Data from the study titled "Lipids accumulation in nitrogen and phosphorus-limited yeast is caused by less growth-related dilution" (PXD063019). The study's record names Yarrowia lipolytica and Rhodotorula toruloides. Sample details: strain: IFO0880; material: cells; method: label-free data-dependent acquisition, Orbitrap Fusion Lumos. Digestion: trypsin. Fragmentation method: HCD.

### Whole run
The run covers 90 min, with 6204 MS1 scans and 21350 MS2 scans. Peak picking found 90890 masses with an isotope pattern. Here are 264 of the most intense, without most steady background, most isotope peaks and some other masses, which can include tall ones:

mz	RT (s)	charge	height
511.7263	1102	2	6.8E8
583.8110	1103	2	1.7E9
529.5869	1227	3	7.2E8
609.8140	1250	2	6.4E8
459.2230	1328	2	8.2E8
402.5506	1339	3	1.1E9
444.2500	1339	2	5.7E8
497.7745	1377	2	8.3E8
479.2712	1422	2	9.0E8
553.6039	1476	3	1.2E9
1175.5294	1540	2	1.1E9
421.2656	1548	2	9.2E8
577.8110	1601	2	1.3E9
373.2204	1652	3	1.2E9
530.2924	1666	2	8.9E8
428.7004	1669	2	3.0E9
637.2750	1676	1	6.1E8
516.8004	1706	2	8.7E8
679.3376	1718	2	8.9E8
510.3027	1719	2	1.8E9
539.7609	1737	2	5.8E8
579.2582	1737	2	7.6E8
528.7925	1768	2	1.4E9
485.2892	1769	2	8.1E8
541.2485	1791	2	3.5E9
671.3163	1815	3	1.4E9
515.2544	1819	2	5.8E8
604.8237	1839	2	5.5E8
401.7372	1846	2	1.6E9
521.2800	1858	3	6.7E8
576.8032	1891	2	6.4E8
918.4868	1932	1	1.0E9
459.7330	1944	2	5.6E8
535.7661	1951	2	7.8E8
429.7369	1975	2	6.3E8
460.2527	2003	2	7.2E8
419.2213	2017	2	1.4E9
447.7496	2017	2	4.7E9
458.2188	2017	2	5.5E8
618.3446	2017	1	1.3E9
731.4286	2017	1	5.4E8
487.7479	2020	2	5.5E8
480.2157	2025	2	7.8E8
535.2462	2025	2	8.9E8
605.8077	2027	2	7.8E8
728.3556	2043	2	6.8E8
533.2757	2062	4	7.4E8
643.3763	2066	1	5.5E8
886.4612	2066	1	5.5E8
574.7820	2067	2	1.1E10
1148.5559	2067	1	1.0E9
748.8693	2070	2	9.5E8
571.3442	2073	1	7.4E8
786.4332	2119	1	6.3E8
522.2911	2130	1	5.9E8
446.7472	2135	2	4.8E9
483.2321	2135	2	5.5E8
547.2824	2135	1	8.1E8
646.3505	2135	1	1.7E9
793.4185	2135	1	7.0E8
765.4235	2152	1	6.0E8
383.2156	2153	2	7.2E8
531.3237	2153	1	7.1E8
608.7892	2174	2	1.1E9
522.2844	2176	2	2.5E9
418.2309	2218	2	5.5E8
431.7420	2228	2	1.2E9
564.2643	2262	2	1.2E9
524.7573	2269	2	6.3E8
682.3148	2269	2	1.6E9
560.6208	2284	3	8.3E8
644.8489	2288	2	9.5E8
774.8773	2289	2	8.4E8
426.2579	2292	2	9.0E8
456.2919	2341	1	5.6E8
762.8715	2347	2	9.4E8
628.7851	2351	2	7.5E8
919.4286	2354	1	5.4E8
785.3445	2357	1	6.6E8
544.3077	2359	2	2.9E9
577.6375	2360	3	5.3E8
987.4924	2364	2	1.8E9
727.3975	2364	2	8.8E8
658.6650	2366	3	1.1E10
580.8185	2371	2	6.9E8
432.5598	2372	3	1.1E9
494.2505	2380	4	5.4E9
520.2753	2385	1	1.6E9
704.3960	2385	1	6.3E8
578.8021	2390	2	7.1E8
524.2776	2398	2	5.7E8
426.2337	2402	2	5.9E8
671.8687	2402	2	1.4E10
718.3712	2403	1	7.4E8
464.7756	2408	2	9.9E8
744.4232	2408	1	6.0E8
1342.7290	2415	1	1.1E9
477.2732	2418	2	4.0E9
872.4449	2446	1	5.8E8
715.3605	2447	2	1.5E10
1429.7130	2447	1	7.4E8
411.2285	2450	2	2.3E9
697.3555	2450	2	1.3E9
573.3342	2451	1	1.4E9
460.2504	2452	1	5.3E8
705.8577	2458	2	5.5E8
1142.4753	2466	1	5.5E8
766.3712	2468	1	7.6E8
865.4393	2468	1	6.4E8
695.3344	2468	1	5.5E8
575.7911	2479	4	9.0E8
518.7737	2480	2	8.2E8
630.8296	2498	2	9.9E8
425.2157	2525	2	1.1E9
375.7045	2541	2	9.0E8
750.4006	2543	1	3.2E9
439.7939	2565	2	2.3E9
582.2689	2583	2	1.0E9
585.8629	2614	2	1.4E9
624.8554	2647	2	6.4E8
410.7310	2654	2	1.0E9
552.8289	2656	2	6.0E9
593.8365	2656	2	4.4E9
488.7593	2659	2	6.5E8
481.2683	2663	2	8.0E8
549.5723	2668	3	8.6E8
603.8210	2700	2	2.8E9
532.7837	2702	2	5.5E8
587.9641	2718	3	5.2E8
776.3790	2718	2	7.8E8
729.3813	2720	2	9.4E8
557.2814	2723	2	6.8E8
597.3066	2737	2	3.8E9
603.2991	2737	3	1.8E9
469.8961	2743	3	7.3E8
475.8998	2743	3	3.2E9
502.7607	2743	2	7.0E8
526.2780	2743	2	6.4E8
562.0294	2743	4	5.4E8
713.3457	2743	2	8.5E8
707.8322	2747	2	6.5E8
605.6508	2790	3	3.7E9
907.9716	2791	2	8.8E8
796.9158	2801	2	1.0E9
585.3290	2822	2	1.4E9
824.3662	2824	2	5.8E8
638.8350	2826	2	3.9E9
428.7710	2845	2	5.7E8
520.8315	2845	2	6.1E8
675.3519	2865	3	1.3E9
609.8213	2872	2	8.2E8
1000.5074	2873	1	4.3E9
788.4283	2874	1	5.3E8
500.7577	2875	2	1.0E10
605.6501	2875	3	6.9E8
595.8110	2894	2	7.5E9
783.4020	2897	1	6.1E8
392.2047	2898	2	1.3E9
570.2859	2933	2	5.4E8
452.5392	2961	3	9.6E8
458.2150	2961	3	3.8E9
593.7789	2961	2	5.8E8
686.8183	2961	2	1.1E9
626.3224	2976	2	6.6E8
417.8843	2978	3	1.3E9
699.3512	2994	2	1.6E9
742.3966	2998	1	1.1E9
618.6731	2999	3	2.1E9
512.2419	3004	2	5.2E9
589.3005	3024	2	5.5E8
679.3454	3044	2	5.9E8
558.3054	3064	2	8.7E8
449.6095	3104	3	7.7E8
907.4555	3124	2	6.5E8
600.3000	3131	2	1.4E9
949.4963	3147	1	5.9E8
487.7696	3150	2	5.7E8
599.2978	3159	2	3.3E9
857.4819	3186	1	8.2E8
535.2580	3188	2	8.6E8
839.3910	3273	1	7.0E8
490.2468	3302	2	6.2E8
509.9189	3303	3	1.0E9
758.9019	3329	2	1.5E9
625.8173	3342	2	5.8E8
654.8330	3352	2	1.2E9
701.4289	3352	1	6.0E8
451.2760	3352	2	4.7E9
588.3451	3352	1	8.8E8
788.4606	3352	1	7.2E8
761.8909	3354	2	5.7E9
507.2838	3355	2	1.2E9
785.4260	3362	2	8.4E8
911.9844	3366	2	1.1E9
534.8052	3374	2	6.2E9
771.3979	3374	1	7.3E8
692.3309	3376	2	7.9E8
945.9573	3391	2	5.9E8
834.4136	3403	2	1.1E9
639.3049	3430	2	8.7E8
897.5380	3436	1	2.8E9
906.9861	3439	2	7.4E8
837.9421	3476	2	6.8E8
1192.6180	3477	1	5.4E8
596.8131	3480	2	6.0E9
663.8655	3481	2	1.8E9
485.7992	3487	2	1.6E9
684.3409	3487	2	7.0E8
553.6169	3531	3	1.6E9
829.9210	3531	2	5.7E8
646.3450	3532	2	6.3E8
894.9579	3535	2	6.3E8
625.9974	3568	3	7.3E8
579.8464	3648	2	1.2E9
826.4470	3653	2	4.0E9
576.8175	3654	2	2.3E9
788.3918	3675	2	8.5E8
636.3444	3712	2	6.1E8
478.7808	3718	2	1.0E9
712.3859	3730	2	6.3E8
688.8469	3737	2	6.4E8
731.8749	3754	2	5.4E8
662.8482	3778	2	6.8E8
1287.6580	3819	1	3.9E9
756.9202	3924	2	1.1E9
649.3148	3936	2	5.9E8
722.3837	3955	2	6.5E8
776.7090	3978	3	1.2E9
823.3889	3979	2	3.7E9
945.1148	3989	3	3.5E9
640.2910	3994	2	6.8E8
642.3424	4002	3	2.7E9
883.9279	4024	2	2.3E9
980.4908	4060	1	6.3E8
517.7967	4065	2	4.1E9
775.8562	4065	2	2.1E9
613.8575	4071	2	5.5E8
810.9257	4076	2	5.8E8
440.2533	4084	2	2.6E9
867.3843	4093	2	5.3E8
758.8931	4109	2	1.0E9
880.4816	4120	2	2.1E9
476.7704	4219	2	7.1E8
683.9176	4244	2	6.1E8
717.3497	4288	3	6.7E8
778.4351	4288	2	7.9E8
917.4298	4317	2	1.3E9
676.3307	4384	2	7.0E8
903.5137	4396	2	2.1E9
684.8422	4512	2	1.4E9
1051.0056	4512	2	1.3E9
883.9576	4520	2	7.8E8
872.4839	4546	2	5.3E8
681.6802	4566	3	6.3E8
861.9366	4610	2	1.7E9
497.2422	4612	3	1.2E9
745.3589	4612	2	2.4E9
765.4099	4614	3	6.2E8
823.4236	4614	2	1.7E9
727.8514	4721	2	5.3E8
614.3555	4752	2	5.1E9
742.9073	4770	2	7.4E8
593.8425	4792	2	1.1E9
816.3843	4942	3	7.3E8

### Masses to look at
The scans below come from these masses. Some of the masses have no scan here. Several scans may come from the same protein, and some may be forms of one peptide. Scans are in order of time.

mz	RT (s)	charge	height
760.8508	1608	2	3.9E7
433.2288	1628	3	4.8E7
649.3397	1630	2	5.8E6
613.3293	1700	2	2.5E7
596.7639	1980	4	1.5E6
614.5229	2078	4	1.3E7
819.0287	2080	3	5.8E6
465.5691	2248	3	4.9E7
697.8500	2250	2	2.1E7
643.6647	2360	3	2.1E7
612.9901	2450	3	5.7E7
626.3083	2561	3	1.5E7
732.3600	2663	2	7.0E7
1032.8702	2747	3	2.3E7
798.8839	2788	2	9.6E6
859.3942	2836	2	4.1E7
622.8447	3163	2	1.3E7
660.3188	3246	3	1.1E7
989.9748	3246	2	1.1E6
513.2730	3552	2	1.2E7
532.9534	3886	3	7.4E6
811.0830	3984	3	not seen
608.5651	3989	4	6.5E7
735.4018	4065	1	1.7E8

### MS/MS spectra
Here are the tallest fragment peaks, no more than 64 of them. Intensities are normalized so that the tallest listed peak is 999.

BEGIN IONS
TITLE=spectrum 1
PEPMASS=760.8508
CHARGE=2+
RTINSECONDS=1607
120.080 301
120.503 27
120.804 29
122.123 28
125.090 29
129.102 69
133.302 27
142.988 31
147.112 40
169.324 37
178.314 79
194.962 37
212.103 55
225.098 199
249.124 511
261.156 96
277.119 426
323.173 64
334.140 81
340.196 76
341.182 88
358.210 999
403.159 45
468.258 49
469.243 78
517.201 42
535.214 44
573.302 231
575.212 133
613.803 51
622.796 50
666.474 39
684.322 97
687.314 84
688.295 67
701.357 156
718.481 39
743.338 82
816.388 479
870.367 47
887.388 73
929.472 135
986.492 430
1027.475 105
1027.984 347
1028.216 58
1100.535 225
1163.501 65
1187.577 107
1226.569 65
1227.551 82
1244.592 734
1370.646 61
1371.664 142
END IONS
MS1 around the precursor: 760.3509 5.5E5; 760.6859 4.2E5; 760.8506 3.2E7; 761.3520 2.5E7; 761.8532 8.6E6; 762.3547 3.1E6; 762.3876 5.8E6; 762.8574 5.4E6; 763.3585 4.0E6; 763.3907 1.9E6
Peptide matches:
1) FEGSNGLDQSQPNK: firm
Protein: GATA-type domain-containing protein (AAT19DRAFT_12931, A0A2T0AD33)
What each peak is: y(1) = 147.112 | y(2) = 261.156 | y(3) = 358.210 | y(5) = 573.302 | y(6) = 701.357 | y(7) = 816.388 | y(8) = 929.472 | y(9) = 986.492 | y(10) = 1100.535 | y(11) = 1187.577 | y(12) = 1244.592 | y(12)^2 = 622.796 | y(13)^2 = 687.314 | b(2) = 277.119 | b(3) = 334.140 | b(5) = 535.214 | b(11) = 1163.501 | y(1)-18 = 129.102 | y(3)-18 = 340.196 | y(3)-17 = 341.182 | y(4)-18 = 468.258 | y(4)-17 = 469.243 | y(12)-18 = 1226.569 | y(12)-17 = 1227.551 | b(4)-18 = 403.159 | b(5)-18 = 517.201 | b(6)-17 = 575.212 | b(7)-17 = 688.295 | a(2) = 249.124 | internal PN = 212.103 | Imm-F = 120.080

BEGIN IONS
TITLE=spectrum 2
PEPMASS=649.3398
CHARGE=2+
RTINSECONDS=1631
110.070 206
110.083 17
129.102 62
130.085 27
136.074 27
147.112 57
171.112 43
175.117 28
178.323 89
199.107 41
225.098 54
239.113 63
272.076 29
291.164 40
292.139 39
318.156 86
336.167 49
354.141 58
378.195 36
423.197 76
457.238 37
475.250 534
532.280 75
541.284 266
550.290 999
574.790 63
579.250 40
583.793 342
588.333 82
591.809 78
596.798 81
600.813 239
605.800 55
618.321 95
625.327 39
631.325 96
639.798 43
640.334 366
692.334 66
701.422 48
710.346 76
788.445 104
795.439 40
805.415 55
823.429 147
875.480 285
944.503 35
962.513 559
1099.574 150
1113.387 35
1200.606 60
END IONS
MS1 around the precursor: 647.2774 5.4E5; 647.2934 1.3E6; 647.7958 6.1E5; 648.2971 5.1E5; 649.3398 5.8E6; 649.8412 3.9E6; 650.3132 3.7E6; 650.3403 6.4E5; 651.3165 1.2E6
Peptide matches:
1) PTHSSSLLPSGSK: firm
Protein: Creatinase/aminopeptidase (AAT19DRAFT_9594, A0A2T0A2N5)
What each peak is: y(1) = 147.112 | y(3) = 291.164 | y(4) = 378.195 | y(5) = 475.250 | y(6) = 588.333 | y(7) = 701.422 | y(8) = 788.445 | y(9) = 875.480 | y(10) = 962.513 | y(11) = 1099.574 | y(11)^2 = 550.290 | y(12) = 1200.606 | y(12)^2 = 600.813 | b(2) = 199.107 | b(3) = 336.167 | b(4) = 423.197 | b(7) = 710.346 | b(8) = 823.429 | y(1)-18 = 129.102 | y(1)-17 = 130.085 | y(5)-18 = 457.238 | y(10)-18 = 944.503 | y(11)-18^2 = 541.284 | y(12)-18^2 = 591.809 | b(3)-18 = 318.156 | b(6)-18 = 579.250 | b(7)-18 = 692.334 | b(8)-18 = 805.415 | a(2) = 171.112 | a(8) = 795.439 | prec-18^2 = 640.334 | internal HS = 225.098 | internal TH = 239.113 | Imm-H = 110.070

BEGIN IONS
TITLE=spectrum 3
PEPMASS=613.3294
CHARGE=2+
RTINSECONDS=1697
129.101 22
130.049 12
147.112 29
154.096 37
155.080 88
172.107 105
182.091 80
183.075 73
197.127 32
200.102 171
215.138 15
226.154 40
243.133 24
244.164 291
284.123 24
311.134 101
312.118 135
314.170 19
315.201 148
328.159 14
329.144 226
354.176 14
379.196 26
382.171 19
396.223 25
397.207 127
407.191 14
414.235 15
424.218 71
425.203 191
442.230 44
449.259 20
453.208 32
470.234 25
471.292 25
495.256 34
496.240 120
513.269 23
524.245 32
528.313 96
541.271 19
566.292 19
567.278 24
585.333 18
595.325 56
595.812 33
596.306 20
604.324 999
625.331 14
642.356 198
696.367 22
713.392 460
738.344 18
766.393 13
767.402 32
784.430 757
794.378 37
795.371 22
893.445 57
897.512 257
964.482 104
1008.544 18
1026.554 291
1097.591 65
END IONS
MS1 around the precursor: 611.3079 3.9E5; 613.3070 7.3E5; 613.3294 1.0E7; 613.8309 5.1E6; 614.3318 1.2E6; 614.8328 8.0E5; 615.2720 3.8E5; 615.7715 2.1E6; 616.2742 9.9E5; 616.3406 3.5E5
Peptide matches:
1) QAEIAANGGVAPK: firm
Protein: GATA-type domain-containing protein (AAT19DRAFT_12931, A0A2T0AD33)
What each peak is: y(1) = 147.112 | y(2) = 244.164 | y(3) = 315.201 | y(5) = 471.292 | y(6) = 528.313 | y(7) = 642.356 | y(8) = 713.392 | y(9) = 784.430 | y(10) = 897.512 | y(10)^2 = 449.259 | y(11) = 1026.554 | y(12) = 1097.591 | b(2) = 200.102 | b(3) = 329.144 | b(4) = 442.230 | b(5) = 513.269 | y(1)-18 = 129.101 | y(2)-18 = 226.154 | y(7)-17 = 625.331 | y(8)-17 = 696.367 | y(9)-17 = 767.402 | y(11)-18 = 1008.544 | b(2)-18 = 182.091 | b(2)-17 = 183.075 | b(3)-18 = 311.134 | b(3)-17 = 312.118 | b(4)-18 = 424.218 | b(4)-17 = 425.203 | b(5)-18 = 495.256 | b(5)-17 = 496.240 | b(6)-18 = 566.292 | b(6)-17 = 567.278 | b(8)-17 = 738.344 | b(9)-18 = 794.378 | b(10)-18 = 893.445 | b(11)-18 = 964.482 | a(2) = 172.107 | a(4) = 414.235 | prec-18^2 = 604.324 | internal EI-28 = 215.138 | internal EI = 243.133 | internal AEI = 314.170 | internal NGGV = 328.159

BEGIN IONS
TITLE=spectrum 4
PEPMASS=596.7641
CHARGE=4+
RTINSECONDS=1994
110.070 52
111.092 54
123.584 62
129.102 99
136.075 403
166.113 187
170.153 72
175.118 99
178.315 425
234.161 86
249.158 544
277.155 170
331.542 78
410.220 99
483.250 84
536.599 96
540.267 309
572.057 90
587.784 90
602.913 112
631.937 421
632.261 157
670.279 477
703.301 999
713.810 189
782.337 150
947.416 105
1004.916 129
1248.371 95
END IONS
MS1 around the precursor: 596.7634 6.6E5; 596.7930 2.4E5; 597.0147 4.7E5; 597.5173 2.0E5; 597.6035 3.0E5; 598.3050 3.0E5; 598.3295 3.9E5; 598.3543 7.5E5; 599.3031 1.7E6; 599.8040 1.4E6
Peptide matches:
1) YIVDSGDAHSNEYTAEADDRR: good
Protein: Creatinase/aminopeptidase (AAT19DRAFT_9594, A0A2T0A2N5)
What each peak is: y(1) = 175.118 | y(2)^2 = 166.113 | y(12)^2 = 713.810 | y(13)^2 = 782.337 | y(17)^2 = 947.416 | y(17)^3 = 631.937 | y(18)^2 = 1004.916 | y(18)^3 = 670.279 | y(19)^3 = 703.301 | b(2) = 277.155 | a(2) = 249.158 | Imm-H = 110.070 | Imm-Y = 136.075

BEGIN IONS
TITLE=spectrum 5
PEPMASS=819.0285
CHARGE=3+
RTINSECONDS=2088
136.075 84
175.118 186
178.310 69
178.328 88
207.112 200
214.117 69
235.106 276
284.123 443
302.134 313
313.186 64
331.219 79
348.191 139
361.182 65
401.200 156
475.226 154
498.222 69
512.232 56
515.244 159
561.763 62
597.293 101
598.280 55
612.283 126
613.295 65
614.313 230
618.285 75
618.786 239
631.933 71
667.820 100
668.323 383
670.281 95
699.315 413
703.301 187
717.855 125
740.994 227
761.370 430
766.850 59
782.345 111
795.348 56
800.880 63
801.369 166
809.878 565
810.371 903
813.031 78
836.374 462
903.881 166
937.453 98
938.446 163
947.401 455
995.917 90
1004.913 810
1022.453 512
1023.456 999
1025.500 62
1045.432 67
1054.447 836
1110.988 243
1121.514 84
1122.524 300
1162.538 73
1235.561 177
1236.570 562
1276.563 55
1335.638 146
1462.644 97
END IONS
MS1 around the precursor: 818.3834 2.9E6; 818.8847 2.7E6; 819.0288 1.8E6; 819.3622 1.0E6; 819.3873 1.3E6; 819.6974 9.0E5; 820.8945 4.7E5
Against scan 4, the neutral mass is about 71.04 Da heavier. Recurring here: that scan's y(1), y(13)^2, y(17)^2, y(18)^2 and y(19)^3. Moved by the same mass: that scan's b(2) to 348.191 (b(3) here).
Peptide matches:
1) AYIVDSGDAHSNEYTAEADDRR: good
Protein: Creatinase/aminopeptidase (AAT19DRAFT_9594, A0A2T0A2N5)
What each peak is: y(1) = 175.118 | y(2) = 331.219 | y(13)^2 = 782.345 | y(16)^2 = 903.881 | y(17)^2 = 947.401 | y(18)^2 = 1004.913 | y(19)^2 = 1054.447 | y(19)^3 = 703.301 | y(20)^2 = 1110.988 | y(20)^3 = 740.994 | y(21)^3 = 795.348 | b(2) = 235.106 | b(3) = 348.191 | y(18)-18^2 = 995.917 | y(19)-18^2 = 1045.432 | a(2) = 207.112 | prec-18^3 = 813.031 | internal VDS-18 = 284.123 | internal VDS = 302.134 | Imm-Y = 136.075

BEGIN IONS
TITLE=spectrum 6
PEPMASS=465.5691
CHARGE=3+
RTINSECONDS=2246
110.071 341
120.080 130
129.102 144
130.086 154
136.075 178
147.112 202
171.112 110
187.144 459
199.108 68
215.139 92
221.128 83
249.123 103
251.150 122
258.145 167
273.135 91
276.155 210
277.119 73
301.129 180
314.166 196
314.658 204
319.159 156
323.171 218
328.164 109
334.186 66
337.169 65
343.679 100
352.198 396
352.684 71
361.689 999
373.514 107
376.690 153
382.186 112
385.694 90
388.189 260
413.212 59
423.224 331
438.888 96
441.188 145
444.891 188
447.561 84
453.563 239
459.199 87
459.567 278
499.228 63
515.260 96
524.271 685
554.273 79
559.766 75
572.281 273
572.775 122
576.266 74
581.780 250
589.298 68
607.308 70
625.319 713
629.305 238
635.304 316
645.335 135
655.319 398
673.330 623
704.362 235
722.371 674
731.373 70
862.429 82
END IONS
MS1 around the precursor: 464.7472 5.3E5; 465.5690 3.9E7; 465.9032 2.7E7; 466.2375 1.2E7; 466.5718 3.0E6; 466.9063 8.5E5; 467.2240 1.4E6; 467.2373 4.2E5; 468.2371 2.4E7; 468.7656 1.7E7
Peptide matches:
1) TLHYGTPTTFEK: firm
Protein: Creatinase/aminopeptidase (AAT19DRAFT_9594, A0A2T0A2N5)
What each peak is: y(1) = 147.112 | y(2) = 276.155 | y(3) = 423.224 | y(4) = 524.271 | y(5) = 625.319 | y(6) = 722.371 | y(6)^2 = 361.689 | b(2) = 215.139 | b(3) = 352.198 | b(4) = 515.260 | b(5) = 572.281 | b(6) = 673.330 | b(6)^2 = 337.169 | b(7)^2 = 385.694 | y(1)-18 = 129.102 | y(1)-17 = 130.086 | y(2)-18 = 258.145 | y(5)-18 = 607.308 | y(6)-18 = 704.362 | y(6)-18^2 = 352.684 | y(8)-18 = 862.429 | y(10)-18^2 = 581.780 | b(3)-18 = 334.186 | b(5)-18 = 554.273 | b(6)-18 = 655.319 | b(6)-18^2 = 328.164 | b(7)-18^2 = 376.690 | a(2) = 187.144 | a(6) = 645.335 | prec-18^3 = 459.567 | internal TP-28 = 171.112 | internal TP = 199.108 | internal TF-28 = 221.128 | internal TF = 249.123 | internal LH = 251.150 | internal HY-28 = 273.135 | internal FE = 277.119 | internal HY = 301.129 | internal HYGT = 459.199 | internal PTTFE = 576.266 | Imm-H = 110.071 | Imm-F = 120.080 | Imm-Y = 136.075

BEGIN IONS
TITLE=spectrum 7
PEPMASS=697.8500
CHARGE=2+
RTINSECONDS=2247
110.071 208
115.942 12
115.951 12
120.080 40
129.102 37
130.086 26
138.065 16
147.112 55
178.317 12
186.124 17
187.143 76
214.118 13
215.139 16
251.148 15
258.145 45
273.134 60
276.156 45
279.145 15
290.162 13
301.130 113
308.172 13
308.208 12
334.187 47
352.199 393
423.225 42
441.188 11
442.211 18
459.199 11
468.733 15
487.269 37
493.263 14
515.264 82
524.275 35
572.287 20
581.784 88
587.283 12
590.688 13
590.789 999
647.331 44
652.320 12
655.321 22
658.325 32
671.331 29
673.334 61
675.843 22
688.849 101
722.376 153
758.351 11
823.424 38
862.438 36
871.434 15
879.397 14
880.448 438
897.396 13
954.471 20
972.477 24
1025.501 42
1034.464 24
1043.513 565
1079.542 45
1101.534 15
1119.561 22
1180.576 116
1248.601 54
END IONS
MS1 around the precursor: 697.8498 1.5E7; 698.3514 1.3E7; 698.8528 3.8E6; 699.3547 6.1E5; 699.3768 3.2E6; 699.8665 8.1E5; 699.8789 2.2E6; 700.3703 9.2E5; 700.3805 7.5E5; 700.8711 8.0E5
Same neutral mass as scan 6, at another charge and at about the same time. The peaks in common include that scan's b(4), b(5), b(6), y(1), y(2), y(3), y(4) and y(6).
Peptide matches:
1) TLHYGTPTTFEK: firm
Protein: Creatinase/aminopeptidase (AAT19DRAFT_9594, A0A2T0A2N5)
What each peak is: y(1) = 147.112 | y(2) = 276.156 | y(3) = 423.225 | y(4) = 524.275 | y(6) = 722.376 | y(7) = 823.424 | y(8) = 880.448 | y(9) = 1043.513 | y(10) = 1180.576 | y(10)^2 = 590.789 | y(11)^2 = 647.331 | b(2) = 215.139 | b(3) = 352.199 | b(4) = 515.264 | b(5) = 572.287 | b(6) = 673.334 | b(8) = 871.434 | b(9) = 972.477 | b(10) = 1119.561 | b(11) = 1248.601 | y(1)-18 = 129.102 | y(1)-17 = 130.086 | y(2)-18 = 258.145 | y(8)-18 = 862.438 | y(9)-18 = 1025.501 | y(10)-18^2 = 581.784 | b(3)-18 = 334.187 | b(6)-18 = 655.321 | b(9)-18 = 954.471 | b(10)-18 = 1101.534 | a(2) = 187.143 | a(4) = 487.269 | prec-18^2 = 688.849 | internal HY-28 = 273.134 | internal HY = 301.130 | internal HYGT = 459.199 | Imm-H = 110.071 | Imm-F = 120.080

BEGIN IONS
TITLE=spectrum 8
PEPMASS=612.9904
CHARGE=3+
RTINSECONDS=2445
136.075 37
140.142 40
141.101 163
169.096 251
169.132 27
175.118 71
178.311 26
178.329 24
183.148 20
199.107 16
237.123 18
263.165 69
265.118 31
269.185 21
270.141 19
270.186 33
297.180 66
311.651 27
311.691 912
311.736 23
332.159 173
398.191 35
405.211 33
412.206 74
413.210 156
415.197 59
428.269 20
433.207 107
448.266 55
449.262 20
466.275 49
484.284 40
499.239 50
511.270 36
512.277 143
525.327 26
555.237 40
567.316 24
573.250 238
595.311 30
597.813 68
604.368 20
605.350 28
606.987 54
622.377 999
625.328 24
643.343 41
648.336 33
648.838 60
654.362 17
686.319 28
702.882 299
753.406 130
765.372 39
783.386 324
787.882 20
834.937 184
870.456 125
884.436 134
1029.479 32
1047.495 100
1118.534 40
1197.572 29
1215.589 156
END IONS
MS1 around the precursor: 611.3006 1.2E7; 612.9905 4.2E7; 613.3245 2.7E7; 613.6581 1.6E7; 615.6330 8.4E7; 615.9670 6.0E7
Peptide matches:
1) PAYTPLPTSATDPPPRR: firm
Protein: RHTO0S15e02674g1_1 (RHTO0S_15e02674g, A0A061BIW8)
What each peak is: y(1) = 175.118 | y(3) = 428.269 | y(4) = 525.327 | y(4)^2 = 263.165 | y(5) = 622.377 | y(5)^2 = 311.691 | y(11)^2 = 597.813 | y(12)^2 = 654.362 | y(13)^2 = 702.882 | y(14)^2 = 753.406 | y(15)^2 = 834.937 | y(16)^2 = 870.456 | b(2) = 169.096 | b(3) = 332.159 | b(4) = 433.207 | b(6) = 643.343 | b(12) = 1215.589 | y(5)-17 = 605.350 | b(4)-18 = 415.197 | b(6)-18 = 625.328 | b(12)-18 = 1197.572 | a(2) = 141.101 | a(4) = 405.211 | prec-18^3 = 606.987 | internal TP = 199.107 | internal YT-28 = 237.123 | internal YT = 265.118 | internal PPPR = 448.266 | internal PLPTSA = 567.316 | internal PTSATD = 573.250 | Imm-Y = 136.075

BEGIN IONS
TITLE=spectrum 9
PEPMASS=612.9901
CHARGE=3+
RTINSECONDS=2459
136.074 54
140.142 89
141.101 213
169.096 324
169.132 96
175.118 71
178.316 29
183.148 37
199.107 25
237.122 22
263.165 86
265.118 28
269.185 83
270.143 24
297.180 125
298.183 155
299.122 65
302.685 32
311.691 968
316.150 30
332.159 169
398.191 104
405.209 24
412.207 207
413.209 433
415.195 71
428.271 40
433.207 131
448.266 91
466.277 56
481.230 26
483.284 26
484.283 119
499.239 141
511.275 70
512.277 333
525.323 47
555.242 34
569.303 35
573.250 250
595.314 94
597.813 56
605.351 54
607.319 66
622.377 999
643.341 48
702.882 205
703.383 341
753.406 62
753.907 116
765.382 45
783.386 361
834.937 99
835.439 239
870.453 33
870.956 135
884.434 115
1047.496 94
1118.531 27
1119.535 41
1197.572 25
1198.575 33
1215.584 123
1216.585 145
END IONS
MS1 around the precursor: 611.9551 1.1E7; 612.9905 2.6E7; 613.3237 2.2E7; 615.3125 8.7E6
Same precursor as scan 8 and at about the same time. Shared peaks include that scan's y(4)^2, y(5), y(5)^2, y(11)^2, y(13)^2, y(14)^2, y(15)^2 and y(16)^2.
Peptide matches:
1) PAYTPLPTSATDPPPRR: firm
Protein: RHTO0S15e02674g1_1 (RHTO0S_15e02674g, A0A061BIW8)
What each peak is: y(1) = 175.118 | y(3) = 428.271 | y(4) = 525.323 | y(4)^2 = 263.165 | y(5) = 622.377 | y(5)^2 = 311.691 | y(11)^2 = 597.813 | y(13)^2 = 702.882 | y(14)^2 = 753.406 | y(15)^2 = 834.937 | y(16)^2 = 870.453 | b(2) = 169.096 | b(3) = 332.159 | b(4) = 433.207 | b(6) = 643.341 | b(12) = 1215.584 | y(5)-17 = 605.351 | b(4)-18 = 415.195 | b(12)-18 = 1197.572 | a(2) = 141.101 | a(4) = 405.209 | prec-17^3 = 607.319 | internal TP = 199.107 | internal YT-28 = 237.122 | internal YT = 265.118 | internal PPPR = 448.266 | internal PTSATD = 573.250 | Imm-Y = 136.074 | y(13)^2 iso1 = 703.383 | b(12)-18 iso1 = 1198.575 | b(12) iso1 = 1216.585

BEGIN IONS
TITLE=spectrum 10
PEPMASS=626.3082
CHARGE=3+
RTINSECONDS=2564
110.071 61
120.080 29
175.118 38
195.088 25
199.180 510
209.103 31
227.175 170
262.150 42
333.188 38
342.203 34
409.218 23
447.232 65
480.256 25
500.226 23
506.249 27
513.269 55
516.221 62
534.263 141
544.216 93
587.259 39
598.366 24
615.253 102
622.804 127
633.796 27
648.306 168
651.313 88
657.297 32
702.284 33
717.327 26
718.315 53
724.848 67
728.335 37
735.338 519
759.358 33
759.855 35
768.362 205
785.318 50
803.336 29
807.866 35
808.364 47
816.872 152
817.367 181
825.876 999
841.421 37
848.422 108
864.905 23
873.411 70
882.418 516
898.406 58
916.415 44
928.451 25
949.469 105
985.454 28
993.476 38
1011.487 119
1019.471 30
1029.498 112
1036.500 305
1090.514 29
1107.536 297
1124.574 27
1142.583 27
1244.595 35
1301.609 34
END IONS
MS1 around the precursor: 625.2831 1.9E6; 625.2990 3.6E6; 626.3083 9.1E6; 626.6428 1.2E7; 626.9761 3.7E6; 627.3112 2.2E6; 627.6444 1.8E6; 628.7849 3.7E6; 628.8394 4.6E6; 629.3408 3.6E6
Peptide matches:
1) ILDSFGHASTISNSNASR: firm
Protein: chitin synthase (AAT19DRAFT_8908, A0A2T0AIQ8)
What each peak is: y(1) = 175.118 | y(2) = 262.150 | y(3) = 333.188 | y(4) = 447.232 | y(5) = 534.263 | y(6) = 648.306 | y(7) = 735.338 | y(8) = 848.422 | y(9) = 949.469 | y(10) = 1036.500 | y(11) = 1107.536 | y(12) = 1244.595 | y(12)^2 = 622.804 | y(13) = 1301.609 | y(13)^2 = 651.313 | y(14)^2 = 724.848 | y(15)^2 = 768.362 | y(16)^2 = 825.876 | y(17)^2 = 882.418 | b(2) = 227.175 | b(3) = 342.203 | b(8) = 841.421 | b(9) = 928.451 | b(10) = 1029.498 | b(11) = 1142.583 | y(7)-18 = 717.327 | y(7)-17 = 718.315 | y(10)-17 = 1019.471 | y(11)-17 = 1090.514 | y(15)-18^2 = 759.358 | y(15)-17^2 = 759.855 | y(16)-18^2 = 816.872 | y(16)-17^2 = 817.367 | y(17)-18^2 = 873.411 | b(10)-18 = 1011.487 | b(10)-18^2 = 506.249 | b(11)-18 = 1124.574 | a(2) = 199.180 | internal GH = 195.088 | internal HA = 209.103 | Imm-H = 110.071 | Imm-F = 120.080

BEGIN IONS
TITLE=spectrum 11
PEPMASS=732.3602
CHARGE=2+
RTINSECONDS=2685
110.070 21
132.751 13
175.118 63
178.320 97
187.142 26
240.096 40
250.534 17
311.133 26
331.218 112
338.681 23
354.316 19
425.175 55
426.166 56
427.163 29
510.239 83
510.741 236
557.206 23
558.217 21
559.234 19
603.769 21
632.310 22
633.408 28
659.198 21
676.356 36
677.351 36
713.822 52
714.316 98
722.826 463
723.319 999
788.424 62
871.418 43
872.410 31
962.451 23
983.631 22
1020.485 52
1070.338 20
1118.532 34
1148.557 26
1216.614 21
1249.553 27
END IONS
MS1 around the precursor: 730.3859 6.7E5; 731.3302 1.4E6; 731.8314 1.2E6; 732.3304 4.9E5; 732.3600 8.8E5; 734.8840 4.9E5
Peptide matches: unidentified

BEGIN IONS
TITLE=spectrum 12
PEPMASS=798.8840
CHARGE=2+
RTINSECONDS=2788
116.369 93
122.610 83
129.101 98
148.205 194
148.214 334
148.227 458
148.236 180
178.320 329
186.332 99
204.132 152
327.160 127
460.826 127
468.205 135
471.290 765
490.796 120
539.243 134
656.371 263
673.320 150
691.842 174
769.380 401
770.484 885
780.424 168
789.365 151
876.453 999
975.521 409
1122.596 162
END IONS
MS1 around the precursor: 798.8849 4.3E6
Peptide matches:
1) GESNSFVGYGQPGIGK: good
Protein: Proteophosphoglycan ppg4 (AAT19DRAFT_16727, A0A2T0A478)
What each peak is: y(2) = 204.132 | y(5) = 471.290 | y(7) = 656.371 | y(9) = 876.453 | y(10) = 975.521 | y(11) = 1122.596 | y(1)-18 = 129.101

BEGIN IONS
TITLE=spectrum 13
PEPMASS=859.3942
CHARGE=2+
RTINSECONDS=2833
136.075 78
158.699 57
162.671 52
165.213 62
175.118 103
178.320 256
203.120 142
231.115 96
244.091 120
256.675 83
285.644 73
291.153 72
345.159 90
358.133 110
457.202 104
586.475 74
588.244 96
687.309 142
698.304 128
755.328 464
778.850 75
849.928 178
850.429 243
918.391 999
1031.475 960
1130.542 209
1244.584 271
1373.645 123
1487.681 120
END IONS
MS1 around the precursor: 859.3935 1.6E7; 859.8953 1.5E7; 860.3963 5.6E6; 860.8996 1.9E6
Peptide matches:
1) MVNENVIYGGSESYR: firm
Protein: RHTO0S15e02674g1_1 (RHTO0S_15e02674g, A0A061BIW8)
What each peak is: y(1) = 175.118 | y(6) = 698.304 | y(7) = 755.328 | y(8) = 918.391 | y(9) = 1031.475 | y(10) = 1130.542 | y(11) = 1244.584 | y(13) = 1487.681 | b(2) = 231.115 | b(3) = 345.159 | b(5) = 588.244 | b(6) = 687.309 | a(2) = 203.120 | internal NE = 244.091 | internal NEN = 358.133 | internal VNEN = 457.202 | Imm-Y = 136.075

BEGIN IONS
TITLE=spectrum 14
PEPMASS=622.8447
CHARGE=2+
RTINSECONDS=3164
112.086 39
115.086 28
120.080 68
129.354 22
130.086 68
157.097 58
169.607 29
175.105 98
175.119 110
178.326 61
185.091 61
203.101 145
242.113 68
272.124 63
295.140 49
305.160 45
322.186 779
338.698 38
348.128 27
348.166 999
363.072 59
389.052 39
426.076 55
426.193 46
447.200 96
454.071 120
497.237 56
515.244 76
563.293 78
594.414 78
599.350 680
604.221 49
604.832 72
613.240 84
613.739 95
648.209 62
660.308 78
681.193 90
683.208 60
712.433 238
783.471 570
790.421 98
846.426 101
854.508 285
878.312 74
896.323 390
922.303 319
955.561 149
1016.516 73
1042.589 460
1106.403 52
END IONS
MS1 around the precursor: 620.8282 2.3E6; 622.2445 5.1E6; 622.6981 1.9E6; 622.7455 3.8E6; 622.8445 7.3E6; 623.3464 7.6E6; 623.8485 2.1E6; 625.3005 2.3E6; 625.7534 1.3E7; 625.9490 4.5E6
Peptide matches:
1) TTSTAALPLVDR: firm
Protein: chitin synthase (AAT19DRAFT_8908, A0A2T0AIQ8)
What each peak is: y(1) = 175.119 | y(5) = 599.350 | y(6) = 712.433 | y(7) = 783.471 | y(8) = 854.508 | y(10) = 1042.589 | b(2) = 203.101 | b(2)-18 = 185.091 | b(3)-18 = 272.124 | b(6)-18 = 515.244 | a(2) = 175.105 | Imm-R-17 = 112.086

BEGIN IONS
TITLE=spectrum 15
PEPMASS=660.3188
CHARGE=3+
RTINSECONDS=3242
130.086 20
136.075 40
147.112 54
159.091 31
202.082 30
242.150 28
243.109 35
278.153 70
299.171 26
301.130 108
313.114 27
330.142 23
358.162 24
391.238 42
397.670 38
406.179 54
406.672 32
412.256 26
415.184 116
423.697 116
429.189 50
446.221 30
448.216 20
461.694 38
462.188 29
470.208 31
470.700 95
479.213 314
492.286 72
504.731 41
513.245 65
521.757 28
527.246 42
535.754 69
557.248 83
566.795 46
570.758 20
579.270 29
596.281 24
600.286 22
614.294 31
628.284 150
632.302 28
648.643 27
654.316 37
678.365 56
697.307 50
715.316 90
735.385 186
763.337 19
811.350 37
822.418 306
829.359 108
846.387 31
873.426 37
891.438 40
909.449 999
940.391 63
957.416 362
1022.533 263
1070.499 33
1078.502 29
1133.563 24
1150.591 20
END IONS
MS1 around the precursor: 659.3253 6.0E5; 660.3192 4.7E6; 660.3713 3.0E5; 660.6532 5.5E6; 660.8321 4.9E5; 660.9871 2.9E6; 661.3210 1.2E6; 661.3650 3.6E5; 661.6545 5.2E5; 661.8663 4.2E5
Peptide matches:
1) YHQQASNQLSSGWTLMK: firm
Protein: Creatinase/aminopeptidase (AAT19DRAFT_9594, A0A2T0A2N5)
What each peak is: y(1) = 147.112 | y(2) = 278.153 | y(3) = 391.238 | y(4) = 492.286 | y(5) = 678.365 | y(6) = 735.385 | y(7) = 822.418 | y(8) = 909.449 | y(9) = 1022.533 | y(10) = 1150.591 | b(2) = 301.130 | b(3) = 429.189 | b(4) = 557.248 | b(5) = 628.284 | b(6) = 715.316 | b(6)^2 = 358.162 | b(7) = 829.359 | b(7)^2 = 415.184 | b(8) = 957.416 | b(8)^2 = 479.213 | b(9) = 1070.499 | b(9)^2 = 535.754 | b(10)^2 = 579.270 | y(1)-17 = 130.086 | y(8)-18 = 891.438 | y(8)-18^2 = 446.221 | y(10)-17 = 1133.563 | y(10)-18^2 = 566.795 | b(6)-18 = 697.307 | b(7)-18 = 811.350 | b(7)-18^2 = 406.179 | b(7)-17^2 = 406.672 | b(8)-17 = 940.391 | b(8)-18^2 = 470.208 | b(8)-17^2 = 470.700 | b(9)-17^2 = 527.246 | b(10)-17^2 = 570.758 | a(5) = 600.286 | prec-18^3 = 654.316 | internal SN = 202.082 | internal QL = 242.150 | internal NQ = 243.109 | internal SNQ = 330.142 | Imm-Y = 136.075 | Imm-W = 159.091

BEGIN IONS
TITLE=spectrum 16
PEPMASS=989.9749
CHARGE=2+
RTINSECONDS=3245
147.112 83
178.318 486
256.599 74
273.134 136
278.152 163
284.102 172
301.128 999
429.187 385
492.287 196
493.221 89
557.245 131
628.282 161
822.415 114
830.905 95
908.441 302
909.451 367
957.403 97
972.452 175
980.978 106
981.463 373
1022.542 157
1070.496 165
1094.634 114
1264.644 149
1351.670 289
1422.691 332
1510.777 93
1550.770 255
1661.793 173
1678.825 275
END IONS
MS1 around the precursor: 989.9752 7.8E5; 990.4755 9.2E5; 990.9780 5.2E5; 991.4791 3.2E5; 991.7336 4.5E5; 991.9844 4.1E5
The same neutral mass as scan 15, in a different charge state and at about the same time. Shared peaks include that scan's b(8), b(9), y(1), y(2), y(4), y(7), y(8) and y(9).
Peptide matches:
1) YHQQASNQLSSGWTLMK: firm
Protein: Creatinase/aminopeptidase (AAT19DRAFT_9594, A0A2T0A2N5)
What each peak is: y(1) = 147.112 | y(2) = 278.152 | y(4) = 492.287 | y(7) = 822.415 | y(8) = 909.451 | y(9) = 1022.542 | y(11) = 1264.644 | y(12) = 1351.670 | y(13) = 1422.691 | y(14) = 1550.770 | y(15) = 1678.825 | y(16)^2 = 908.441 | b(2) = 301.128 | b(3) = 429.187 | b(4) = 557.245 | b(5) = 628.282 | b(8) = 957.403 | b(9) = 1070.496 | y(15)-17 = 1661.793 | y(15)-18^2 = 830.905 | a(2) = 273.134 | prec-18^2 = 980.978 | prec-17^2 = 981.463

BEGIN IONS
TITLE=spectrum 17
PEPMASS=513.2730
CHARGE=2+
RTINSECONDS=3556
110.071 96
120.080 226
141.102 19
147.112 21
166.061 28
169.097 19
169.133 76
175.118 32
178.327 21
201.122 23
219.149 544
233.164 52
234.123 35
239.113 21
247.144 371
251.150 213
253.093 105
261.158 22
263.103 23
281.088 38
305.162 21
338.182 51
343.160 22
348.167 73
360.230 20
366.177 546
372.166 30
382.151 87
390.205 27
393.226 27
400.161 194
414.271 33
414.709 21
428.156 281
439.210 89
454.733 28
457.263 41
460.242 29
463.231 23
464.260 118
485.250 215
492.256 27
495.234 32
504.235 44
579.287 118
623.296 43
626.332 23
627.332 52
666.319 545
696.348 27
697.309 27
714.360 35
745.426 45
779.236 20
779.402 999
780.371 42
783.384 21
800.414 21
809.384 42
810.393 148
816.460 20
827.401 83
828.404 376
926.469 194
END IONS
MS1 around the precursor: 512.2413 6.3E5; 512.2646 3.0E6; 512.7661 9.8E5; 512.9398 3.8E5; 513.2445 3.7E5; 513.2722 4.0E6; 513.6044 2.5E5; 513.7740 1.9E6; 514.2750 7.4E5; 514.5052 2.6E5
Peptide matches:
1) VFLSDAAFR: firm
Protein: chitin synthase (AAT19DRAFT_8908, A0A2T0AIQ8)
What each peak is: y(1) = 175.118 | y(3) = 393.226 | y(4) = 464.260 | y(5) = 579.287 | y(6) = 666.319 | y(7) = 779.402 | y(7)^2 = 390.205 | y(8) = 926.469 | b(2) = 247.144 | b(3) = 360.230 | y(2)-17 = 305.162 | y(8)-18^2 = 454.733 | a(2) = 219.149 | internal LS = 201.122 | internal FL-28 = 233.164 | internal FL = 261.158 | Imm-F = 120.080

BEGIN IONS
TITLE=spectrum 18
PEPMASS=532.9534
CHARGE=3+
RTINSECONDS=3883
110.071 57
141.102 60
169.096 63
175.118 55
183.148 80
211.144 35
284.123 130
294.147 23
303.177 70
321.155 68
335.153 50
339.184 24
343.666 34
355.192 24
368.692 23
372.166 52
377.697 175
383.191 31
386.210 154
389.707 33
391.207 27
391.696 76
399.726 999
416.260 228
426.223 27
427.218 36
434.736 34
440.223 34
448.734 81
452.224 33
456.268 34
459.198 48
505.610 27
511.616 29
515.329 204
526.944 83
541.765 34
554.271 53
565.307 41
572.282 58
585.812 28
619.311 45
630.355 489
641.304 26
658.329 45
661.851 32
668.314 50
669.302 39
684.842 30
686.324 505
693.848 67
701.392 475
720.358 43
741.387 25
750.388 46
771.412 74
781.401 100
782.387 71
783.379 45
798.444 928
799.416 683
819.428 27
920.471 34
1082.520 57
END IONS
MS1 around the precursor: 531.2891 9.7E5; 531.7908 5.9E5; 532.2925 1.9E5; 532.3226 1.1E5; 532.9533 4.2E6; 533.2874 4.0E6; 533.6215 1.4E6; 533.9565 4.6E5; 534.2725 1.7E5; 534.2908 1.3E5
Peptide matches:
1) SFHSLNLPADVLQR: firm
Protein: chitin synthase (AAT19DRAFT_8908, A0A2T0AIQ8)
What each peak is: y(1) = 175.118 | y(2) = 303.177 | y(3) = 416.260 | y(4) = 515.329 | y(5) = 630.355 | y(6) = 701.392 | y(7) = 798.444 | y(7)^2 = 399.726 | y(8)^2 = 456.268 | b(3) = 372.166 | b(4) = 459.198 | b(5) = 572.282 | b(6) = 686.324 | b(6)^2 = 343.666 | b(8)^2 = 448.734 | b(10) = 1082.520 | b(10)^2 = 541.765 | b(5)-18 = 554.271 | b(6)-18 = 668.314 | b(6)-17 = 669.302 | b(6)-17^2 = 335.153 | b(7)-18 = 781.401 | b(7)-17 = 782.387 | b(7)-17^2 = 391.696 | b(8)-17^2 = 440.223 | a(6) = 658.329 | internal PA-28 = 141.102 | internal PA = 169.096 | internal LP-28 = 183.148 | internal LP = 211.144 | internal PAD = 284.123 | internal PADV = 383.191 | internal HSLN = 452.224 | Imm-H = 110.071

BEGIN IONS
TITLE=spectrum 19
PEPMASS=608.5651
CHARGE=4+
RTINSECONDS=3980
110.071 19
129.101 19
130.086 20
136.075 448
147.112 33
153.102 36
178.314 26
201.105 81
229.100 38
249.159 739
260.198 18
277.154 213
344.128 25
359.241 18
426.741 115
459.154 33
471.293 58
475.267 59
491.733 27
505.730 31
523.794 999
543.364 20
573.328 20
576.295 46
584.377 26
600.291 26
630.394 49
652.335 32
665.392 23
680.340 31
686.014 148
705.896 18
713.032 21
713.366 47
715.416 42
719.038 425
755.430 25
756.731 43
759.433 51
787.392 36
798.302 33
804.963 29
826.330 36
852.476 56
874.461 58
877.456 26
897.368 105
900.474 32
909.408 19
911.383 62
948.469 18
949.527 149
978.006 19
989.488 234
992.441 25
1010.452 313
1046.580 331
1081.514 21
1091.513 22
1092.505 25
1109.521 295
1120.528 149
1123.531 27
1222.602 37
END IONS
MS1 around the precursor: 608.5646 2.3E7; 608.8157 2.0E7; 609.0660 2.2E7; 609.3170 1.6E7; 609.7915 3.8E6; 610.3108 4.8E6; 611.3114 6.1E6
Peptide matches:
1) YIVTNSHDGDALVPPHMLPNLK: firm
Protein: Proteophosphoglycan ppg4 (AAT19DRAFT_16727, A0A2T0A478)
What each peak is: y(1) = 147.112 | y(2) = 260.198 | y(4) = 471.293 | y(5) = 584.377 | y(6) = 715.416 | y(7) = 852.476 | y(7)^2 = 426.741 | y(8) = 949.527 | y(8)^2 = 475.267 | y(9) = 1046.580 | y(9)^2 = 523.794 | y(10)^2 = 573.328 | y(12)^2 = 665.392 | y(16)^2 = 877.456 | y(18)^3 = 652.335 | y(19)^3 = 686.014 | y(20)^3 = 719.038 | y(21)^3 = 756.731 | b(2) = 277.154 | y(1)-18 = 129.101 | y(1)-17 = 130.086 | a(2) = 249.159 | internal PPHML = 576.295 | Imm-H = 110.071 | Imm-Y = 136.075

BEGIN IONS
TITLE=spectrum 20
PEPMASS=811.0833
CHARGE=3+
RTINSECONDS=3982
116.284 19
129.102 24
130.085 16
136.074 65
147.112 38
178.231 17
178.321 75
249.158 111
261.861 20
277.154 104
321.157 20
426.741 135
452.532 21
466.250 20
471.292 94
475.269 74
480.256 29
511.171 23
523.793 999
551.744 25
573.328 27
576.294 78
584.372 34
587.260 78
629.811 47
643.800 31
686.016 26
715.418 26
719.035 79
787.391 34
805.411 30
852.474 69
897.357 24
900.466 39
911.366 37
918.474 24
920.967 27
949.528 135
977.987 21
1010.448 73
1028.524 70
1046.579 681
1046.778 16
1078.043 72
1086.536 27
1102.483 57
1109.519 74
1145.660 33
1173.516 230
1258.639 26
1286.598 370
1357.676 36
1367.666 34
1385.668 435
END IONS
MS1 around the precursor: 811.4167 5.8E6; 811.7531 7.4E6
Same neutral mass as scan 19, in a different charge state and at about the same time. The peaks in common include scan 19's y(7)^2, y(8), y(8)^2, y(9), y(9)^2, y(10)^2, y(19)^3 and y(20)^3.
Peptide matches:
1) YIVTNSHDGDALVPPHMLPNLK: firm
Protein: Proteophosphoglycan ppg4 (AAT19DRAFT_16727, A0A2T0A478)
What each peak is: y(1) = 147.112 | y(4) = 471.292 | y(5) = 584.372 | y(6) = 715.418 | y(7) = 852.474 | y(7)^2 = 426.741 | y(8) = 949.528 | y(8)^2 = 475.269 | y(9) = 1046.579 | y(9)^2 = 523.793 | y(10) = 1145.660 | y(10)^2 = 573.328 | y(17)^2 = 920.967 | y(18)^2 = 977.987 | y(19)^2 = 1028.524 | y(19)^3 = 686.016 | y(20)^2 = 1078.043 | y(20)^3 = 719.035 | b(2) = 277.154 | b(10) = 1102.483 | b(10)^2 = 551.744 | b(11) = 1173.516 | b(11)^2 = 587.260 | b(12) = 1286.598 | b(12)^2 = 643.800 | b(13) = 1385.668 | b(20)^2 = 1086.536 | y(1)-18 = 129.102 | y(1)-17 = 130.085 | b(13)-18 = 1367.666 | a(2) = 249.158 | a(13) = 1357.676 | prec-17^3 = 805.411 | internal PPHML = 576.294 | Imm-Y = 136.074

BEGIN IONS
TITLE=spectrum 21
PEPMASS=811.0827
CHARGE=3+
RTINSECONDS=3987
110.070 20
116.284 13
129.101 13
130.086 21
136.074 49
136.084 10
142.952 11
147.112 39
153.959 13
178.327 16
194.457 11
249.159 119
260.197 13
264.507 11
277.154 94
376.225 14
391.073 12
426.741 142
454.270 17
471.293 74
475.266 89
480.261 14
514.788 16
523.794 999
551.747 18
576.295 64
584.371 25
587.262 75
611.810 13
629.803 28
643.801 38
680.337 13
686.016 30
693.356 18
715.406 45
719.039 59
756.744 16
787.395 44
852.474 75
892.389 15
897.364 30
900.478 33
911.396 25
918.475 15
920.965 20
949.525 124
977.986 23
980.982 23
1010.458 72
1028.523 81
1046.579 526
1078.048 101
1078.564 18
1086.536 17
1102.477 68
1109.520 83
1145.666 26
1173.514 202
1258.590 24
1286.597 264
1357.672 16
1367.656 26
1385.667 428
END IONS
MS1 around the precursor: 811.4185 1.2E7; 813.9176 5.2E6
Same precursor as scan 20 and at about the same time. Shared peaks include scan 20's y(9), y(9)^2, y(17)^2, y(18)^2, y(19)^2, y(19)^3, y(20)^2 and y(20)^3.
Peptide matches:
1) YIVTNSHDGDALVPPHMLPNLK: firm
Protein: Proteophosphoglycan ppg4 (AAT19DRAFT_16727, A0A2T0A478)
What each peak is: y(1) = 147.112 | y(2) = 260.197 | y(4) = 471.293 | y(5) = 584.371 | y(6) = 715.406 | y(7) = 852.474 | y(7)^2 = 426.741 | y(8) = 949.525 | y(8)^2 = 475.266 | y(9) = 1046.579 | y(9)^2 = 523.794 | y(17)^2 = 920.965 | y(18)^2 = 977.986 | y(19)^2 = 1028.523 | y(19)^3 = 686.016 | y(20)^2 = 1078.048 | y(20)^3 = 719.039 | b(2) = 277.154 | b(3) = 376.225 | b(10) = 1102.477 | b(10)^2 = 551.747 | b(11) = 1173.514 | b(11)^2 = 587.262 | b(12) = 1286.597 | b(12)^2 = 643.801 | b(13) = 1385.667 | b(18)^2 = 980.982 | b(20)^2 = 1086.536 | y(1)-18 = 129.101 | y(1)-17 = 130.086 | y(4)-17 = 454.270 | b(13)-18 = 1367.656 | a(2) = 249.159 | a(13) = 1357.672 | internal PPHML = 576.295 | Imm-H = 110.070 | Imm-Y = 136.074

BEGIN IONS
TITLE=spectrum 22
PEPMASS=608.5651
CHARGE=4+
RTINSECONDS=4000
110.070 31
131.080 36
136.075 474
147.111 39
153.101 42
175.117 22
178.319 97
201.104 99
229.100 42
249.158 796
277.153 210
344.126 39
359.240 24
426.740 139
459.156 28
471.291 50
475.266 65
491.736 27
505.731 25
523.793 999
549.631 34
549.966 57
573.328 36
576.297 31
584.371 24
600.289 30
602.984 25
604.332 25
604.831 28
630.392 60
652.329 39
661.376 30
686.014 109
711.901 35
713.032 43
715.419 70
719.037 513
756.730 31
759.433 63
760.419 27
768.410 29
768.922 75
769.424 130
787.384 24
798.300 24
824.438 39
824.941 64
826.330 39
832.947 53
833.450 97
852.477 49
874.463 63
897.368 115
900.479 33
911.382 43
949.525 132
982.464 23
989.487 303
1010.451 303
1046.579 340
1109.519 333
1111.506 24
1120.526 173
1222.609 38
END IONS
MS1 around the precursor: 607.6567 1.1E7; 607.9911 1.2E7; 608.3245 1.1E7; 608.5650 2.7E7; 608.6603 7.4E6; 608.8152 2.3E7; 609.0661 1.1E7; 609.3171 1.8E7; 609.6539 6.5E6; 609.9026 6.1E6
Same precursor as scan 19 and at about the same time. The peaks in common include scan 19's y(8)^2, y(9), y(9)^2, y(10)^2, y(18)^3, y(19)^3, y(20)^3 and y(21)^3.
Peptide matches:
1) YIVTNSHDGDALVPPHMLPNLK: firm
Protein: Proteophosphoglycan ppg4 (AAT19DRAFT_16727, A0A2T0A478)
What each peak is: y(1) = 147.111 | y(4) = 471.291 | y(5) = 584.371 | y(6) = 715.419 | y(7) = 852.477 | y(7)^2 = 426.740 | y(8) = 949.525 | y(8)^2 = 475.266 | y(9) = 1046.579 | y(9)^2 = 523.793 | y(10)^2 = 573.328 | y(18)^3 = 652.329 | y(19)^3 = 686.014 | y(20)^3 = 719.037 | y(21)^3 = 756.730 | b(2) = 277.153 | a(2) = 249.158 | internal PPHML = 576.297 | Imm-H = 110.070 | Imm-Y = 136.075

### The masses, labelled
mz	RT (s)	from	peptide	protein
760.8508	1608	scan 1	FEGSNGLDQSQPNK	GATA-type domain-containing protein (A0A2T0AD33)
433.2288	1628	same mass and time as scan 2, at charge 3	PTHSSSLLPSGSK	Creatinase/aminopeptidase (A0A2T0A2N5)
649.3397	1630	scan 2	PTHSSSLLPSGSK	Creatinase/aminopeptidase (A0A2T0A2N5)
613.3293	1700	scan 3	QAEIAANGGVAPK	GATA-type domain-containing protein (A0A2T0AD33)
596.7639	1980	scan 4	YIVDSGDAHSNEYTAEADDRR	Creatinase/aminopeptidase (A0A2T0A2N5)
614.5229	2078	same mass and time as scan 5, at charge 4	AYIVDSGDAHSNEYTAEADDRR	Creatinase/aminopeptidase (A0A2T0A2N5)
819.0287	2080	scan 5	AYIVDSGDAHSNEYTAEADDRR	Creatinase/aminopeptidase (A0A2T0A2N5)
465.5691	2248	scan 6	TLHYGTPTTFEK	Creatinase/aminopeptidase (A0A2T0A2N5)
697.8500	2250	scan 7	TLHYGTPTTFEK	Creatinase/aminopeptidase (A0A2T0A2N5)
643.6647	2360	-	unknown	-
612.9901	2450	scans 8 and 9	PAYTPLPTSATDPPPRR	RHTO0S15e02674g1_1 (A0A061BIW8)
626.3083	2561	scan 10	ILDSFGHASTISNSNASR	chitin synthase (A0A2T0AIQ8)
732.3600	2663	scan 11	unknown	-
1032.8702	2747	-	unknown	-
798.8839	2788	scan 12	GESNSFVGYGQPGIGK	Proteophosphoglycan ppg4 (A0A2T0A478)
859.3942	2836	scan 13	MVNENVIYGGSESYR	RHTO0S15e02674g1_1 (A0A061BIW8)
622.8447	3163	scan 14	TTSTAALPLVDR	chitin synthase (A0A2T0AIQ8)
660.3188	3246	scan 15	YHQQASNQLSSGWTLMK	Creatinase/aminopeptidase (A0A2T0A2N5)
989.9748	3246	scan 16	YHQQASNQLSSGWTLMK	Creatinase/aminopeptidase (A0A2T0A2N5)
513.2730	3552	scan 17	VFLSDAAFR	chitin synthase (A0A2T0AIQ8)
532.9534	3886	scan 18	SFHSLNLPADVLQR	chitin synthase (A0A2T0AIQ8)
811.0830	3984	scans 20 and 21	YIVTNSHDGDALVPPHMLPNLK	Proteophosphoglycan ppg4 (A0A2T0A478)
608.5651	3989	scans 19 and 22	YIVTNSHDGDALVPPHMLPNLK	Proteophosphoglycan ppg4 (A0A2T0A478)
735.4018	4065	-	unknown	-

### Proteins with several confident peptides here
- Scans 1 and 3: 2 peptides of GATA-type domain-containing protein (AAT19DRAFT_12931, A0A2T0AD33). These scans cover residues 497-510 and 781-793 of its 1025 residues.
- Scans 2, 4, 5, 6, 7, 15 and 16: 5 peptides of Creatinase/aminopeptidase (AAT19DRAFT_9594, A0A2T0A2N5). These scans cover residues 48-69, 97-113, 129-141 and 477-488 of its 673 residues.
- Scans 8, 9 and 13: 2 peptides of RHTO0S15e02674g1_1 (RHTO0S_15e02674g, A0A061BIW8). These scans cover residues 2-18 and 254-268 of its 488 residues.
- Scans 10, 14, 17 and 18: 4 peptides of chitin synthase (AAT19DRAFT_8908, A0A2T0AIQ8). These scans cover residues 168-185, 779-787, 842-853 and 1206-1219 of its 1976 residues.
- Scans 12, 19, 20, 21 and 22: 2 peptides of Proteophosphoglycan ppg4 (AAT19DRAFT_16727, A0A2T0A478). These scans cover residues 89-104 and 253-274 of its 509 residues.